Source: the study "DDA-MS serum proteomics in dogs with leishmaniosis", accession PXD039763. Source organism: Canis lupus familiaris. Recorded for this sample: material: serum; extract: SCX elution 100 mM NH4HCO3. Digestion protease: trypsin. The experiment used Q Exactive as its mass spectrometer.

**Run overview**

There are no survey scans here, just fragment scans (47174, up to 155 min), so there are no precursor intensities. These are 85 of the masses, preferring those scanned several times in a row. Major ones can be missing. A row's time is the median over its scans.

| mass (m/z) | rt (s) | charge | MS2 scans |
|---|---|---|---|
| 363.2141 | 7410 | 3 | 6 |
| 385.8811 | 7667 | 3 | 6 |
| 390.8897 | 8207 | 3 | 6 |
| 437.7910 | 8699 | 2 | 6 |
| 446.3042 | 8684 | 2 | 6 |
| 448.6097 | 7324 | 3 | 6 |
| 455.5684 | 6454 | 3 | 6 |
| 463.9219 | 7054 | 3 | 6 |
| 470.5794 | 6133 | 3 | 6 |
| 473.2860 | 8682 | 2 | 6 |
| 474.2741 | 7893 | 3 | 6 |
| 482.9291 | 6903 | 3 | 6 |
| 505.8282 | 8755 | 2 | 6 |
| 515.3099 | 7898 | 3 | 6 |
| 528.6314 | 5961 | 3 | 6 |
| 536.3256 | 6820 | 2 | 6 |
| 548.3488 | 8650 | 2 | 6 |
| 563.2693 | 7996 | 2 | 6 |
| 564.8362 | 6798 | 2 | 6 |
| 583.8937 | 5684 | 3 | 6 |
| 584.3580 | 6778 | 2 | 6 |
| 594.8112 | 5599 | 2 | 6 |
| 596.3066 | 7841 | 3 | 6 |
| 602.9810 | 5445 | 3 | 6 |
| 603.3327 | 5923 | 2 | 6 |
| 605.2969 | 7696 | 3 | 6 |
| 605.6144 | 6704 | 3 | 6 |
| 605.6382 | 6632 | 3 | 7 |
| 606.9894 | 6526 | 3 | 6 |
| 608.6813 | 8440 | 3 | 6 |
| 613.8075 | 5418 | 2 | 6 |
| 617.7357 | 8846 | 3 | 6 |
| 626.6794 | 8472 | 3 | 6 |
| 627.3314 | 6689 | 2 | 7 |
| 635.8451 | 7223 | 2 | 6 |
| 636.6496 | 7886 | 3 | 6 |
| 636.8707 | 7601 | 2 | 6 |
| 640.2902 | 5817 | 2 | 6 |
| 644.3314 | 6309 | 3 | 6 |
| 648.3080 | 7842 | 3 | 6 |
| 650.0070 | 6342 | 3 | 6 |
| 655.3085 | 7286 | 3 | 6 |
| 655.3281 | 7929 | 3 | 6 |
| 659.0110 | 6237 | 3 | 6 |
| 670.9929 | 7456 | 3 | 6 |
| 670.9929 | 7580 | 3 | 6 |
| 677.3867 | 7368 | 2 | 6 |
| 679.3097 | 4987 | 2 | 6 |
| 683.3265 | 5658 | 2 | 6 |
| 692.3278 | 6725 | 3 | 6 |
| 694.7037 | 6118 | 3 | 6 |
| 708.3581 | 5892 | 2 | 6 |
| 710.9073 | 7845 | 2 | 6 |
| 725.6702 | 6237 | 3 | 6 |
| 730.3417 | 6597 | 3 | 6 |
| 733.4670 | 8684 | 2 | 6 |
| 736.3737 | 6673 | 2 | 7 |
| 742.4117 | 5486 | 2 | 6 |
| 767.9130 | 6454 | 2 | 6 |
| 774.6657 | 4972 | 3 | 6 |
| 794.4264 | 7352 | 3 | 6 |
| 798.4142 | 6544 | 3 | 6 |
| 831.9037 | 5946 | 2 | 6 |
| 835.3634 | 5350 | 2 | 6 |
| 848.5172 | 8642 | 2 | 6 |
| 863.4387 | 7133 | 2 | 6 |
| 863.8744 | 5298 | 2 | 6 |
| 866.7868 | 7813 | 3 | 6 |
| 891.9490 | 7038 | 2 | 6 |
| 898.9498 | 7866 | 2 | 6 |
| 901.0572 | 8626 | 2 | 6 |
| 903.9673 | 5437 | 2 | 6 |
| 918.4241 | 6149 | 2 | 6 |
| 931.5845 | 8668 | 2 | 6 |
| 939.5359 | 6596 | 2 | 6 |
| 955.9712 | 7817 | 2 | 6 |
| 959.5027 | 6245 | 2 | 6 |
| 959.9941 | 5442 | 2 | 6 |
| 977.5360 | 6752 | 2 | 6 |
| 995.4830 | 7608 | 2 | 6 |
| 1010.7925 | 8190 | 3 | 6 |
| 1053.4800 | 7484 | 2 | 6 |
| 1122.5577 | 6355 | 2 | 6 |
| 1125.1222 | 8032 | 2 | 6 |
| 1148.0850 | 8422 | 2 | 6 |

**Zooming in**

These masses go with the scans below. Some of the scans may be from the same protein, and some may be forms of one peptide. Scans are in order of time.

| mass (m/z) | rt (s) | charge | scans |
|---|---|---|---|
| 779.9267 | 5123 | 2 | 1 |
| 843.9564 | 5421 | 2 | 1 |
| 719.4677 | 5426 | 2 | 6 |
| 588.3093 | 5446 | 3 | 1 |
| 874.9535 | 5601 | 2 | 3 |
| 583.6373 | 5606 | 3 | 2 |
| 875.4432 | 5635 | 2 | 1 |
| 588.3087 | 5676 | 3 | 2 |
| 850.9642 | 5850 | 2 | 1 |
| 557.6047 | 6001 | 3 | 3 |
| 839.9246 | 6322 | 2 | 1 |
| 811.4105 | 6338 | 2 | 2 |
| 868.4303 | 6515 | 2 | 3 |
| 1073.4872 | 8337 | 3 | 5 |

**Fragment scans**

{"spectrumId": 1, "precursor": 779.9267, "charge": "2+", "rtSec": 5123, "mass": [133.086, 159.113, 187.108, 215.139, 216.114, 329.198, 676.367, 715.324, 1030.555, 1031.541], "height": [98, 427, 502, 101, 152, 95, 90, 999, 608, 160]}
First choice: SVLTQPASVSGSLGQK - tentative, 60%
From: Ig-like domain-containing protein (A0A8C0TTF0), if the peptide is right
Fragment ions: 159.11 = a2; 187.11 = b2; 215.14 = LT internal; 676.37 = y7; 1030.56 = y11

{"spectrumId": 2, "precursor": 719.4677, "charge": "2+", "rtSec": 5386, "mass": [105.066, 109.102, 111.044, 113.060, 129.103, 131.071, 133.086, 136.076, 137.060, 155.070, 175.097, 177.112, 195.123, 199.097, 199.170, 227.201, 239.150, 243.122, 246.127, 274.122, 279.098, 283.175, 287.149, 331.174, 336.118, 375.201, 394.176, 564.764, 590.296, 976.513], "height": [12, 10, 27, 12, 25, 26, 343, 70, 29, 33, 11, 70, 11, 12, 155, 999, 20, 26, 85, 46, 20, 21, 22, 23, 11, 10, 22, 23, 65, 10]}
First choice: unidentified

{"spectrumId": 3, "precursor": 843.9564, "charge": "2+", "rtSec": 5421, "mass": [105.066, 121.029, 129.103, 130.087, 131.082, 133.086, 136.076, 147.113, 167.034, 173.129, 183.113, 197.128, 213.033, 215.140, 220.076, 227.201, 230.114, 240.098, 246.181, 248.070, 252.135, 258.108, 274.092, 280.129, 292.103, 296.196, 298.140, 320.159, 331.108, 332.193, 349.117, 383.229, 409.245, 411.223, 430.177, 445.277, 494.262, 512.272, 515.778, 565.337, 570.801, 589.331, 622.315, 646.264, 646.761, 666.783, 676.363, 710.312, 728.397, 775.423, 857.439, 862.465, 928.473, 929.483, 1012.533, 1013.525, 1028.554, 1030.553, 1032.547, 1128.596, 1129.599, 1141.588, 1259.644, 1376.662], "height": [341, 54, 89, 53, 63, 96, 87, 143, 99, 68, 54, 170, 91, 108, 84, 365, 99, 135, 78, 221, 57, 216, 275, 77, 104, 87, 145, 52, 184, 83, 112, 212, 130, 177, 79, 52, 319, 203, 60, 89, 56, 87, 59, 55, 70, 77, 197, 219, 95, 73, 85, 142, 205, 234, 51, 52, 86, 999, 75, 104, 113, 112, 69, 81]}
First choice: QSVLTQPASVSGSLGQK - confident, 99%
From: Ig-like domain-containing protein (A0A8C0TTF0)
Fragment ions: 129.10 = y1-H2O; 130.09 = y1-NH3; 147.11 = y1; 298.14 = b3-NH3; 332.19 = y3; 411.22 = b4-NH3; 445.28 = y4; 512.27 = b5-NH3; 515.78 = y11^2; 570.80 = y12-H2O^2; 589.33 = y6; 676.36 = y7; 862.47 = y9; 1013.53 = y11-NH3; 1030.55 = y11; 1141.59 = y12-NH3

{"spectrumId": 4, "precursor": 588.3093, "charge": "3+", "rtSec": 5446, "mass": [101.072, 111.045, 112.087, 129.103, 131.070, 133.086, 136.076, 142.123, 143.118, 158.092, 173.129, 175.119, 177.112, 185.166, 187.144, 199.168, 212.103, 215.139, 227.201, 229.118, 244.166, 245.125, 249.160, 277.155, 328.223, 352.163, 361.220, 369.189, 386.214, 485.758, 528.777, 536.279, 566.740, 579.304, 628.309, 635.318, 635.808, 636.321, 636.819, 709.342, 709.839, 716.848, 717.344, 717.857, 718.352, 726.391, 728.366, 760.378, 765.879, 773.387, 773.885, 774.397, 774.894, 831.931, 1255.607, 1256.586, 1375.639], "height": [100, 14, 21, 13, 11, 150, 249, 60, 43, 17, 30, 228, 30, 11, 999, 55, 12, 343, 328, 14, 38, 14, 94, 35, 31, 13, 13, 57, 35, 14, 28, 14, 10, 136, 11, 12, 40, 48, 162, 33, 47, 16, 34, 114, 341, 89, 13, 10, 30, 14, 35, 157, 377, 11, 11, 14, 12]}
First choice: TLIYSTSNRPSGVPDR - fairly confident, 90%
From: a variant or close relative of Ig-like domain-containing protein (A0A8C0TTF0)
Fragment ions: 112.09 = imm. R-NH3; 136.08 = imm. Y; 158.09 = y1-NH3; 175.12 = y1; 187.14 = a2; 215.14 = b2; 249.16 = IY-CO internal; 277.16 = IY internal; 328.22 = b3; 369.19 = y3-H2O; 628.31 = y12-NH3^2; 636.82 = y12^2; 709.34 = y13-H2O^2; 709.84 = y13-NH3^2; 718.35 = y13^2; 774.89 = y14^2; 1255.61 = y12-NH3

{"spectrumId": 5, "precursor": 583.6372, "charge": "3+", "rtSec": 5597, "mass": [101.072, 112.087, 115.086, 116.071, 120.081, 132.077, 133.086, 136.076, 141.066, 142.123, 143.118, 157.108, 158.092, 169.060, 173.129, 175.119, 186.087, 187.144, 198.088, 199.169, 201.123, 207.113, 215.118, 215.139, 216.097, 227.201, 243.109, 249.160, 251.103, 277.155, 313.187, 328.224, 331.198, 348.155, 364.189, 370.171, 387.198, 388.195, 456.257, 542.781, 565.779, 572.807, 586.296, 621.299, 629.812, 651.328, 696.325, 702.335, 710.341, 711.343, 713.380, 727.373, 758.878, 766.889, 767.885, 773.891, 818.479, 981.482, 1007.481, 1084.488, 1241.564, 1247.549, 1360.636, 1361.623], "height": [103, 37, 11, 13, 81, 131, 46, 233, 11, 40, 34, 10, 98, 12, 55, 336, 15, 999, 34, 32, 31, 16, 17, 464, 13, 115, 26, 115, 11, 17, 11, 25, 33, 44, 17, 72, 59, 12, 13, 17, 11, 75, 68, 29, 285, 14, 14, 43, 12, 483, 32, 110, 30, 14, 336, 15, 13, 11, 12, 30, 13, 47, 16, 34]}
First choice: TLIYSSSNRPSGVPDR - leaning, 65%; alternatively TIIYSSSNRPSGVPDR - doubtful, 30%
From: Ig-like domain-containing protein (A0A8C0TTF0)
Fragment ions (best match): 112.09 = imm. R-NH3; 136.08 = imm. Y; 157.11 = y1-H2O; 158.09 = y1-NH3; 175.12 = y1; 187.14 = a2; 215.14 = b2; 249.16 = IY-CO internal; 251.10 = YS internal; 277.16 = IY internal; 328.22 = b3; 364.19 = y7^2; 370.17 = y3-NH3; 387.20 = y3; 542.78 = y10^2; 586.30 = y11^2; 621.30 = y12-NH3^2; 629.81 = y12^2; 702.34 = y13-H2O^2; 710.34 = y7-NH3; 711.34 = y13^2; 727.37 = y7; 758.88 = y14-H2O^2; 767.89 = y14^2

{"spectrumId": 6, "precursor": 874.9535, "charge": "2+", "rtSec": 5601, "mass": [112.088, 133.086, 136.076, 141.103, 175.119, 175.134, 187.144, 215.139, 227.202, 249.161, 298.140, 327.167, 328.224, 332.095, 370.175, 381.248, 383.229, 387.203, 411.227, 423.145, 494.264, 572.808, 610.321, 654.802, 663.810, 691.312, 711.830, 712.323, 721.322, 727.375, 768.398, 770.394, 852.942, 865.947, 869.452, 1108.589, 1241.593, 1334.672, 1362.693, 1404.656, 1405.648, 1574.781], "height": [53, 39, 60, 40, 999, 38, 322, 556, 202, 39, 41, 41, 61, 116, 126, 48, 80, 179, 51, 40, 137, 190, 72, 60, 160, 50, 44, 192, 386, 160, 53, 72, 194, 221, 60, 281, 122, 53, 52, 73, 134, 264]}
First choice: TLIYSSSNRPSGVPDR - tentative, 60%; alternatively TIIYSSSNRPSGVPDR - doubtful, 30%
From: Ig-like domain-containing protein (A0A8C0TTF0)
Fragment ions (best match): 112.09 = imm. R-NH3; 136.08 = imm. Y; 175.12 = y1; 187.14 = a2; 215.14 = b2; 328.22 = b3; 370.18 = y3-NH3; 387.20 = y3; 727.38 = y7; 865.95 = parent-H2O^2; 1241.59 = y12-NH3; 1362.69 = b13; 1404.66 = y13-NH3; 1574.78 = b15

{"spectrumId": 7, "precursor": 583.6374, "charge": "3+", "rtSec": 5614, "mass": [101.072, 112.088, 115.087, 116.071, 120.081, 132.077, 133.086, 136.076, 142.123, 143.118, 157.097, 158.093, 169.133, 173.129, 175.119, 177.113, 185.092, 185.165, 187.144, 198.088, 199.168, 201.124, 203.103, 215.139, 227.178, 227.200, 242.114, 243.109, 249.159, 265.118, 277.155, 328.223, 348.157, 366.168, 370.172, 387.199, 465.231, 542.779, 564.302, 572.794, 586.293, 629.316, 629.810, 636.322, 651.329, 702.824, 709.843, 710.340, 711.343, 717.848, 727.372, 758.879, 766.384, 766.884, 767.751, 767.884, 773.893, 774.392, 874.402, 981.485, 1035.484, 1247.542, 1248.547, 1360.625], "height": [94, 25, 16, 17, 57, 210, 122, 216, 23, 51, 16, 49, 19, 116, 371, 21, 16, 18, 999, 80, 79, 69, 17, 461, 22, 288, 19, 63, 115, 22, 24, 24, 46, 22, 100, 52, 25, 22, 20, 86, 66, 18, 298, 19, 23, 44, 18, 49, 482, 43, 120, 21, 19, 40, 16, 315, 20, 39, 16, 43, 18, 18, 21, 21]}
First choice: TLIYSSSNRPSGVPDR - leaning, 65%; alternatively TIIYSSSNRPSGVPDR - doubtful, 30%
From: Ig-like domain-containing protein (A0A8C0TTF0)
Fragment ions (best match): 112.09 = imm. R-NH3; 136.08 = imm. Y; 157.10 = GV internal; 158.09 = y1-NH3; 175.12 = y1; 185.09 = PS internal; 187.14 = a2; 215.14 = b2; 227.18 = LI internal; 242.11 = PSG internal; 249.16 = IY-CO internal; 277.16 = IY internal; 328.22 = b3; 370.17 = y3-NH3; 387.20 = y3; 542.78 = y10^2; 586.29 = y11^2; 629.81 = y12^2; 702.82 = y13-NH3^2; 711.34 = y13^2; 727.37 = y7; 758.88 = y14-H2O^2; 767.88 = y14^2

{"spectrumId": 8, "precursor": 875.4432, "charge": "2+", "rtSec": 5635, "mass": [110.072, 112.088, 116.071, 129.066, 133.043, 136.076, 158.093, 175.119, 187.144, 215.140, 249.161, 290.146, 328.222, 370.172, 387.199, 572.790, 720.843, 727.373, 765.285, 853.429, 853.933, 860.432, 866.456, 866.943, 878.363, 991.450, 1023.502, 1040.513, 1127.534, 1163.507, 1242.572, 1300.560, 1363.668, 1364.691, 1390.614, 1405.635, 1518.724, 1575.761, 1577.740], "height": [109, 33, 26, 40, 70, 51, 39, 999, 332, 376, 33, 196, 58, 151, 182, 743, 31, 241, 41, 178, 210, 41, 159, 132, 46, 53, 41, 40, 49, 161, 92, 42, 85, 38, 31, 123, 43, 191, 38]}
First choice: TLIYDSSSRPSGVPDR - fairly confident, 90%
From: Ig-like domain-containing protein (A0A8I3PZJ6)
Fragment ions: 112.09 = imm. R-NH3; 136.08 = imm. Y; 158.09 = y1-NH3; 175.12 = y1; 187.14 = a2; 215.14 = b2; 290.15 = y2; 328.22 = b3; 370.17 = y3-NH3; 387.20 = y3; 572.79 = y11^2; 727.37 = y7; 866.46 = y8-NH3; 1023.50 = b9; 1040.51 = y10-NH3; 1127.53 = y11-NH3; 1242.57 = y12-NH3; 1363.67 = b13; 1405.64 = y13-NH3; 1518.72 = y14-NH3; 1575.76 = b15

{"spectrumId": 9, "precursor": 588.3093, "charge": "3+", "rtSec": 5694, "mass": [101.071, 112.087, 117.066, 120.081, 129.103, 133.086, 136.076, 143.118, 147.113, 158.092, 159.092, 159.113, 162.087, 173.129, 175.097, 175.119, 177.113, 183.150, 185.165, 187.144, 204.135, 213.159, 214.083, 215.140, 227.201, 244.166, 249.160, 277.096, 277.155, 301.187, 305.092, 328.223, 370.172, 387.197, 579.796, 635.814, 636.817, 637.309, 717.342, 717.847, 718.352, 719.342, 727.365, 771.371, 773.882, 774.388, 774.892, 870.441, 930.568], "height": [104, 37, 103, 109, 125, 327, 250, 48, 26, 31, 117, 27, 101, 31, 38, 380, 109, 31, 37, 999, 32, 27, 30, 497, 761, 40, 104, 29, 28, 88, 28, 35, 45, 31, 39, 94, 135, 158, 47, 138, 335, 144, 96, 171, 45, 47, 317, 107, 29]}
The same precursor as scan 4, but 4 min later. Shared peaks include that scan's b2, b3, y1, y12^2, y13^2 and y14^2.
First choice: TLIYSTSNRPSGVPDR - fairly confident, 90%
From: a variant or close relative of Ig-like domain-containing protein (A0A8C0TTF0)
Fragment ions: 112.09 = imm. R-NH3; 136.08 = imm. Y; 158.09 = y1-NH3; 175.12 = y1; 187.14 = a2; 215.14 = b2; 249.16 = IY-CO internal; 277.16 = IY internal; 328.22 = b3; 370.17 = y3-NH3; 387.20 = y3; 636.82 = y12^2; 718.35 = y13^2; 727.37 = y7; 774.89 = y14^2

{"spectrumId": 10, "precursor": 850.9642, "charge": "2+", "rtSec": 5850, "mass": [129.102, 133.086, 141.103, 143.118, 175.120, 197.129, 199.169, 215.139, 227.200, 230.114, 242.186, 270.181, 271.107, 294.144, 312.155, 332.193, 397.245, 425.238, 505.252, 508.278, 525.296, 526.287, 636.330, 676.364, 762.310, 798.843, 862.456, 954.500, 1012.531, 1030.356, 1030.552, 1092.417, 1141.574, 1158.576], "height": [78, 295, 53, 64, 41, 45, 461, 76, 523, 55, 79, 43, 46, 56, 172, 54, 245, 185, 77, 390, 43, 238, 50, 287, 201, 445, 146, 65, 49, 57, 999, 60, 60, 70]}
First choice: QSLLTQPASVSGSLGQK - fairly confident, 90%
From: a variant or close relative of Ig-like domain-containing protein (A0A8C0TTF0)
Fragment ions: 129.10 = y1-H2O; 312.16 = b3-NH3; 332.19 = y3; 425.24 = b4-NH3; 525.30 = b5-H2O; 526.29 = b5-NH3; 676.36 = y7; 862.46 = y9; 1012.53 = y11-H2O; 1030.55 = y11; 1141.57 = y12-NH3

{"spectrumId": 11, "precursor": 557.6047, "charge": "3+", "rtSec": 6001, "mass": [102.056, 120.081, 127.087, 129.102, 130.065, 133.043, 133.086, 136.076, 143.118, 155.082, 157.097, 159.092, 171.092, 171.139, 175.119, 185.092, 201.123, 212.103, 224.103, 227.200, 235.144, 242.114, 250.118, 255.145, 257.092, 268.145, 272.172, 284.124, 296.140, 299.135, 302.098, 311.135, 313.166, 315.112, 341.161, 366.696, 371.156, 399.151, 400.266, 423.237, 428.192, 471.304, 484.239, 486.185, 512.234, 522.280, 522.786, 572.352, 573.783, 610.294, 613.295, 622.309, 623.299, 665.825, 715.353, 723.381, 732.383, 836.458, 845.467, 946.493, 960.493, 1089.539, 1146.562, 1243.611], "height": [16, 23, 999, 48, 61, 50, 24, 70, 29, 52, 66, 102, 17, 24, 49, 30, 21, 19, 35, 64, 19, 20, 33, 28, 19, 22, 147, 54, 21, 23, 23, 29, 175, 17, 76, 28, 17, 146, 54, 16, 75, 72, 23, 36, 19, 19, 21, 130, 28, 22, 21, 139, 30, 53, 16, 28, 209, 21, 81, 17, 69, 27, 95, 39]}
First choice: SPVPGSGESRRC(+57.02)EPR - leaning, 65%
From: Sec1 family domain containing 2 (A0A8C0RLS6), if the peptide is right
Fragment ions: 102.06 = imm. E; 133.04 = imm. C(cam); 157.10 = a2; 175.12 = y1; 185.09 = b2; 255.15 = y2-NH3; 272.17 = y2; 573.78 = y9^2; 960.49 = y7; 1089.54 = y8; 1146.56 = y9

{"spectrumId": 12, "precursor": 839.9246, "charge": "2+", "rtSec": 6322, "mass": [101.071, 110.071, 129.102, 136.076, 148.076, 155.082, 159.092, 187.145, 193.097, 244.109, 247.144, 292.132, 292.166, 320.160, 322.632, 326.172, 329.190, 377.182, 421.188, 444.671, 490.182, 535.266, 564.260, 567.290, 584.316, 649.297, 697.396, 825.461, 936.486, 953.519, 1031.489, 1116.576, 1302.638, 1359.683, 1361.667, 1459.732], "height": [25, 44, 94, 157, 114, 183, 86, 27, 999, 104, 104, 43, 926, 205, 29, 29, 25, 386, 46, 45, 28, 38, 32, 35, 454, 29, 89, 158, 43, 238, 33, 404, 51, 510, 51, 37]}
First choice: GYVGWYQQLPGTGPR - confident, 99%
From: Ig-like domain-containing protein (A0A8C0TTF0)
Fragment ions: 101.07 = imm. Q; 136.08 = imm. Y; 155.08 = PG internal; 159.09 = imm. W; 193.10 = a2; 244.11 = GW internal; 292.17 = a3; 320.16 = b3; 329.19 = y3; 377.18 = b4; 567.29 = y6-NH3; 584.32 = y6; 697.40 = y7; 825.46 = y8; 936.49 = y9-NH3; 953.52 = y9; 1116.58 = y10; 1302.64 = y11; 1359.68 = y12

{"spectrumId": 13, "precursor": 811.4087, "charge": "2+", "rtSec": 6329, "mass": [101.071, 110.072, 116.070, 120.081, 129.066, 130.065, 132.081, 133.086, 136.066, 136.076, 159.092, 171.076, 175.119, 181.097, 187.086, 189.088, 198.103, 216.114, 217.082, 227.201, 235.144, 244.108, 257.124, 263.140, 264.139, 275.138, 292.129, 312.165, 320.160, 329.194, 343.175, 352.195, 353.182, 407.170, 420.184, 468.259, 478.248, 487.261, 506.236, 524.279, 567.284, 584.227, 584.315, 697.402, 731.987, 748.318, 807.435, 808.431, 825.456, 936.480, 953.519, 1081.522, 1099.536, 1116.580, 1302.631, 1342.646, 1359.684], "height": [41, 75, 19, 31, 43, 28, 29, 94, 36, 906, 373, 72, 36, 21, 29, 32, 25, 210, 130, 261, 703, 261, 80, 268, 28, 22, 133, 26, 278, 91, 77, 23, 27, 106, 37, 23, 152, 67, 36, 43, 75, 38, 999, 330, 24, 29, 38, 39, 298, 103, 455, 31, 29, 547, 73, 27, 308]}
Compared with scan 12, the neutral mass is about 57.03 Da lighter. The peaks in common include scan 12's y3, y6, y7, y8, y9, y10 and y12.
First choice: YVGWYQQLPGTGPR - confident, 99%
From: Ig-like domain-containing protein (A0A8C0TTF0)
Fragment ions: 101.07 = imm. Q; 136.08 = imm. Y; 159.09 = imm. W; 175.12 = y1; 216.11 = GW-CO internal; 235.14 = a2; 244.11 = GW internal; 257.12 = QQ internal; 263.14 = b2; 292.13 = YQ internal; 312.17 = y3-NH3; 320.16 = b3; 329.19 = y3; 343.18 = VGW internal; 407.17 = GWY internal; 468.26 = y9-H2O^2; 478.25 = a4; 487.26 = y5; 506.24 = b4; 567.28 = y6-NH3; 584.32 = y6; 697.40 = y7; 808.43 = y8-NH3; 825.46 = y8; 936.48 = y9-NH3; 953.52 = y9; 1116.58 = y10; 1342.65 = y12-NH3; 1359.68 = y12

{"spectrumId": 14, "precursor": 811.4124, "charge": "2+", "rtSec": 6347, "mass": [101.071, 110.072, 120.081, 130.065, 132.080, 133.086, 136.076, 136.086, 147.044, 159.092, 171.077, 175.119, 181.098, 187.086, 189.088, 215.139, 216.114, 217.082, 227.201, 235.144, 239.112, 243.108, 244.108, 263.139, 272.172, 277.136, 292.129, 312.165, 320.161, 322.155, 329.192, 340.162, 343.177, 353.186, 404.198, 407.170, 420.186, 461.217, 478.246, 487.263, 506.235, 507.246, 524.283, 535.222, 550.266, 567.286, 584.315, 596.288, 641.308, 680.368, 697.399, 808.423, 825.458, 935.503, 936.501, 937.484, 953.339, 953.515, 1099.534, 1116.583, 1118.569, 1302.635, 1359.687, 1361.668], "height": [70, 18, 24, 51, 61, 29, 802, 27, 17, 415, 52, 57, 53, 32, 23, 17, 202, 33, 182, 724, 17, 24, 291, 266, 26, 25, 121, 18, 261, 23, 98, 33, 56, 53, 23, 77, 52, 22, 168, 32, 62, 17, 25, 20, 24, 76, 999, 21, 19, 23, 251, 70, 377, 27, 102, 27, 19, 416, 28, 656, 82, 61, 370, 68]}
The same precursor as scan 13 and at about the same time. Shared peaks include scan 13's y3, y5, y6, y7, y8, y9, y10 and y12.
First choice: YVGWYQQLPGTGPR - confident, 99%
From: Ig-like domain-containing protein (A0A8C0TTF0)
Fragment ions: 101.07 = imm. Q; 136.08 = imm. Y; 159.09 = imm. W; 175.12 = y1; 216.11 = GW-CO internal; 235.14 = a2; 244.11 = GW internal; 263.14 = b2; 272.17 = y2; 292.13 = YQ internal; 312.17 = y3-NH3; 320.16 = b3; 329.19 = y3; 343.18 = VGW internal; 407.17 = GWY internal; 420.19 = YQQ internal; 478.25 = a4; 487.26 = y5; 506.24 = b4; 567.29 = y6-NH3; 584.32 = y6; 680.37 = y7-NH3; 697.40 = y7; 825.46 = y8; 935.50 = y9-H2O; 953.52 = y9; 1116.58 = y10; 1359.69 = y12

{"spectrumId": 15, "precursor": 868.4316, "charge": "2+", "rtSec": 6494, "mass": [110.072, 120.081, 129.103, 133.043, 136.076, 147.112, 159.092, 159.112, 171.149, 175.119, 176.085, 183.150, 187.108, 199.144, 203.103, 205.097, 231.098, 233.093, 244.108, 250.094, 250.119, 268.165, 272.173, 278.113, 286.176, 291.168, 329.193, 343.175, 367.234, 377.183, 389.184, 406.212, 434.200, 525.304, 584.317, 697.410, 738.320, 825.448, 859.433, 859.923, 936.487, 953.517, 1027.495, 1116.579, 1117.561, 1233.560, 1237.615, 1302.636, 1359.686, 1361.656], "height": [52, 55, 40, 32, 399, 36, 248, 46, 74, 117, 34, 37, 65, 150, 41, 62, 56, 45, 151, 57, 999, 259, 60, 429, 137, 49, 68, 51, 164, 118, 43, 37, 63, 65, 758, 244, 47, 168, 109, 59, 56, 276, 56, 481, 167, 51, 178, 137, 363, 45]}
Against scan 12, the neutral mass is about 57.01 Da heavier. Recurring here: scan 12's y3, y6, y7, y8, y9, y10 and y12. Moved by the same mass: that scan's b3 to 377.18, b4 to 434.20.
First choice: (+57.02)-GYVGWYQQLPGTGPR - leaning, 70%
From: Ig-like domain-containing protein (A0A8C0TTF0), if the peptide is right
Fragment ions: 136.08 = imm. Y; 159.09 = imm. W; 175.12 = y1; 244.11 = GW internal; 250.12 = a2; 268.17 = LPG internal; 272.17 = y2; 278.11 = b2; 329.19 = y3; 343.18 = VGW internal; 377.18 = b3; 406.21 = a4; 434.20 = b4; 584.32 = y6; 697.41 = y7; 825.45 = y8; 859.43 = parent-H2O^2; 859.92 = parent-NH3^2; 936.49 = y9-NH3; 953.52 = y9; 1116.58 = y10; 1359.69 = y12

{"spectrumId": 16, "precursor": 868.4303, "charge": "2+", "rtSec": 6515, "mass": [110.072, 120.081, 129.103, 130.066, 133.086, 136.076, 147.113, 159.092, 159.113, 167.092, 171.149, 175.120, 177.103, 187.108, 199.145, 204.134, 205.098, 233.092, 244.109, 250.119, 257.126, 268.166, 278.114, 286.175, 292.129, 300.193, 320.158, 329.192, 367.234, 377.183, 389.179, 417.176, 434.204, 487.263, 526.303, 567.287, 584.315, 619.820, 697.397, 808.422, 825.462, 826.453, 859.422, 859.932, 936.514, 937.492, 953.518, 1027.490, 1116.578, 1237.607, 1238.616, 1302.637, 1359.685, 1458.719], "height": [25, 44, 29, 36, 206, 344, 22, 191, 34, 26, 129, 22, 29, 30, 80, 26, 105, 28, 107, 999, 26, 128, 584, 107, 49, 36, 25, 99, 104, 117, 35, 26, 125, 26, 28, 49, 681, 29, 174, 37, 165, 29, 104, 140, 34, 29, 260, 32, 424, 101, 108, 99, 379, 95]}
Relative to scan 12, this peptide measures about 57.01 Da heavier. The peaks in common include that scan's y3, y6, y7, y8, y9, y10 and y12. Shifted by that mass: that scan's b4 to 434.20.
First choice: (+57.02)-GYVGWYQQLPGTGPR - leaning, 70%
From: Ig-like domain-containing protein (A0A8C0TTF0), if the peptide is right
Fragment ions: 136.08 = imm. Y; 159.09 = imm. W; 175.12 = y1; 244.11 = GW internal; 250.12 = a2; 257.13 = QQ internal; 268.17 = LPG internal; 278.11 = b2; 292.13 = YQ internal; 320.16 = YVG internal; 329.19 = y3; 377.18 = b3; 434.20 = b4; 487.26 = y5; 567.29 = y6-NH3; 584.32 = y6; 697.40 = y7; 808.42 = y8-NH3; 825.46 = y8; 859.42 = parent-H2O^2; 953.52 = y9; 1116.58 = y10; 1359.69 = y12

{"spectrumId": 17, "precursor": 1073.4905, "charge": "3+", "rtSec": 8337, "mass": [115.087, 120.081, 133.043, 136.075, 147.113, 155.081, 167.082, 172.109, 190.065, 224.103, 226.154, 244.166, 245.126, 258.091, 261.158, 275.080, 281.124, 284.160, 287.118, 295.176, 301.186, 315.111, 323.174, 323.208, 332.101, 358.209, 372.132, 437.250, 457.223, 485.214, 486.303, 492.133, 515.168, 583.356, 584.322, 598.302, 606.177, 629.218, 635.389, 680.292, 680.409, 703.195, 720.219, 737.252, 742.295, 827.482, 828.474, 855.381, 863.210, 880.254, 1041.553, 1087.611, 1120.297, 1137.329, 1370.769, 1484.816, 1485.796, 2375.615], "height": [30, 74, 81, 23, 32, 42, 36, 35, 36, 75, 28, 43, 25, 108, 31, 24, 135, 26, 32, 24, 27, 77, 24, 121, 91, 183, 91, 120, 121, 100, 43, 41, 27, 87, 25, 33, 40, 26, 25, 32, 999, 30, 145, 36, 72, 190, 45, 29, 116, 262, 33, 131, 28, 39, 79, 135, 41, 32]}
First choice: no confident match

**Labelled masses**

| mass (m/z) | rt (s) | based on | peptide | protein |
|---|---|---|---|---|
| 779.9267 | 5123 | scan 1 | SVLTQPASVSGSLGQK (uncertain) | Ig-like domain-containing protein (A0A8C0TTF0), if the peptide is right |
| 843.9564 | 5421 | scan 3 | QSVLTQPASVSGSLGQK | Ig-like domain-containing protein (A0A8C0TTF0) |
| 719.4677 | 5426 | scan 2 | no label | - |
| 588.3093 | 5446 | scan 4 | TLIYSTSNRPSGVPDR | a variant or close relative of Ig-like domain-containing protein (A0A8C0TTF0) |
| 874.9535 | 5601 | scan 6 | TLIYSSSNRPSGVPDR (I or L uncertain) | Ig-like domain-containing protein (A0A8C0TTF0) |
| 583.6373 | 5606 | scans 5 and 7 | TLIYSSSNRPSGVPDR (I or L uncertain) | Ig-like domain-containing protein (A0A8C0TTF0) |
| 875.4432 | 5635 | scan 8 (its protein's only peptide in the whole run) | TLIYDSSSRPSGVPDR | Ig-like domain-containing protein (A0A8I3PZJ6) (rests on one peptide) |
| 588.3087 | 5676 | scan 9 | TLIYSTSNRPSGVPDR | a variant or close relative of Ig-like domain-containing protein (A0A8C0TTF0) |
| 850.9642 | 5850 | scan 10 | QSLLTQPASVSGSLGQK | a variant or close relative of Ig-like domain-containing protein (A0A8C0TTF0) |
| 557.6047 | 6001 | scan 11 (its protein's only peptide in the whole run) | SPVPGSGESRRC(+57.02)EPR (uncertain) | Sec1 family domain containing 2 (A0A8C0RLS6), if the peptide is right (rests on one peptide) |
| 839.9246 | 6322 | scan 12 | GYVGWYQQLPGTGPR | Ig-like domain-containing protein (A0A8C0TTF0) |
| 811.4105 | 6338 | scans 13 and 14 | YVGWYQQLPGTGPR | Ig-like domain-containing protein (A0A8C0TTF0) |
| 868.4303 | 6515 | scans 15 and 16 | (+57.02)-GYVGWYQQLPGTGPR (uncertain) | Ig-like domain-containing protein (A0A8C0TTF0), if the peptide is right |
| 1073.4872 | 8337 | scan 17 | no label | - |

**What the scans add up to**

- Scans 3, 4, 5, 6, 7, 9, 10, 12, 13 and 14: 6 peptides of Ig-like domain-containing protein (A0A8C0TTF0) or of its close relatives. Scans 1, 15 and 16 may belong here too.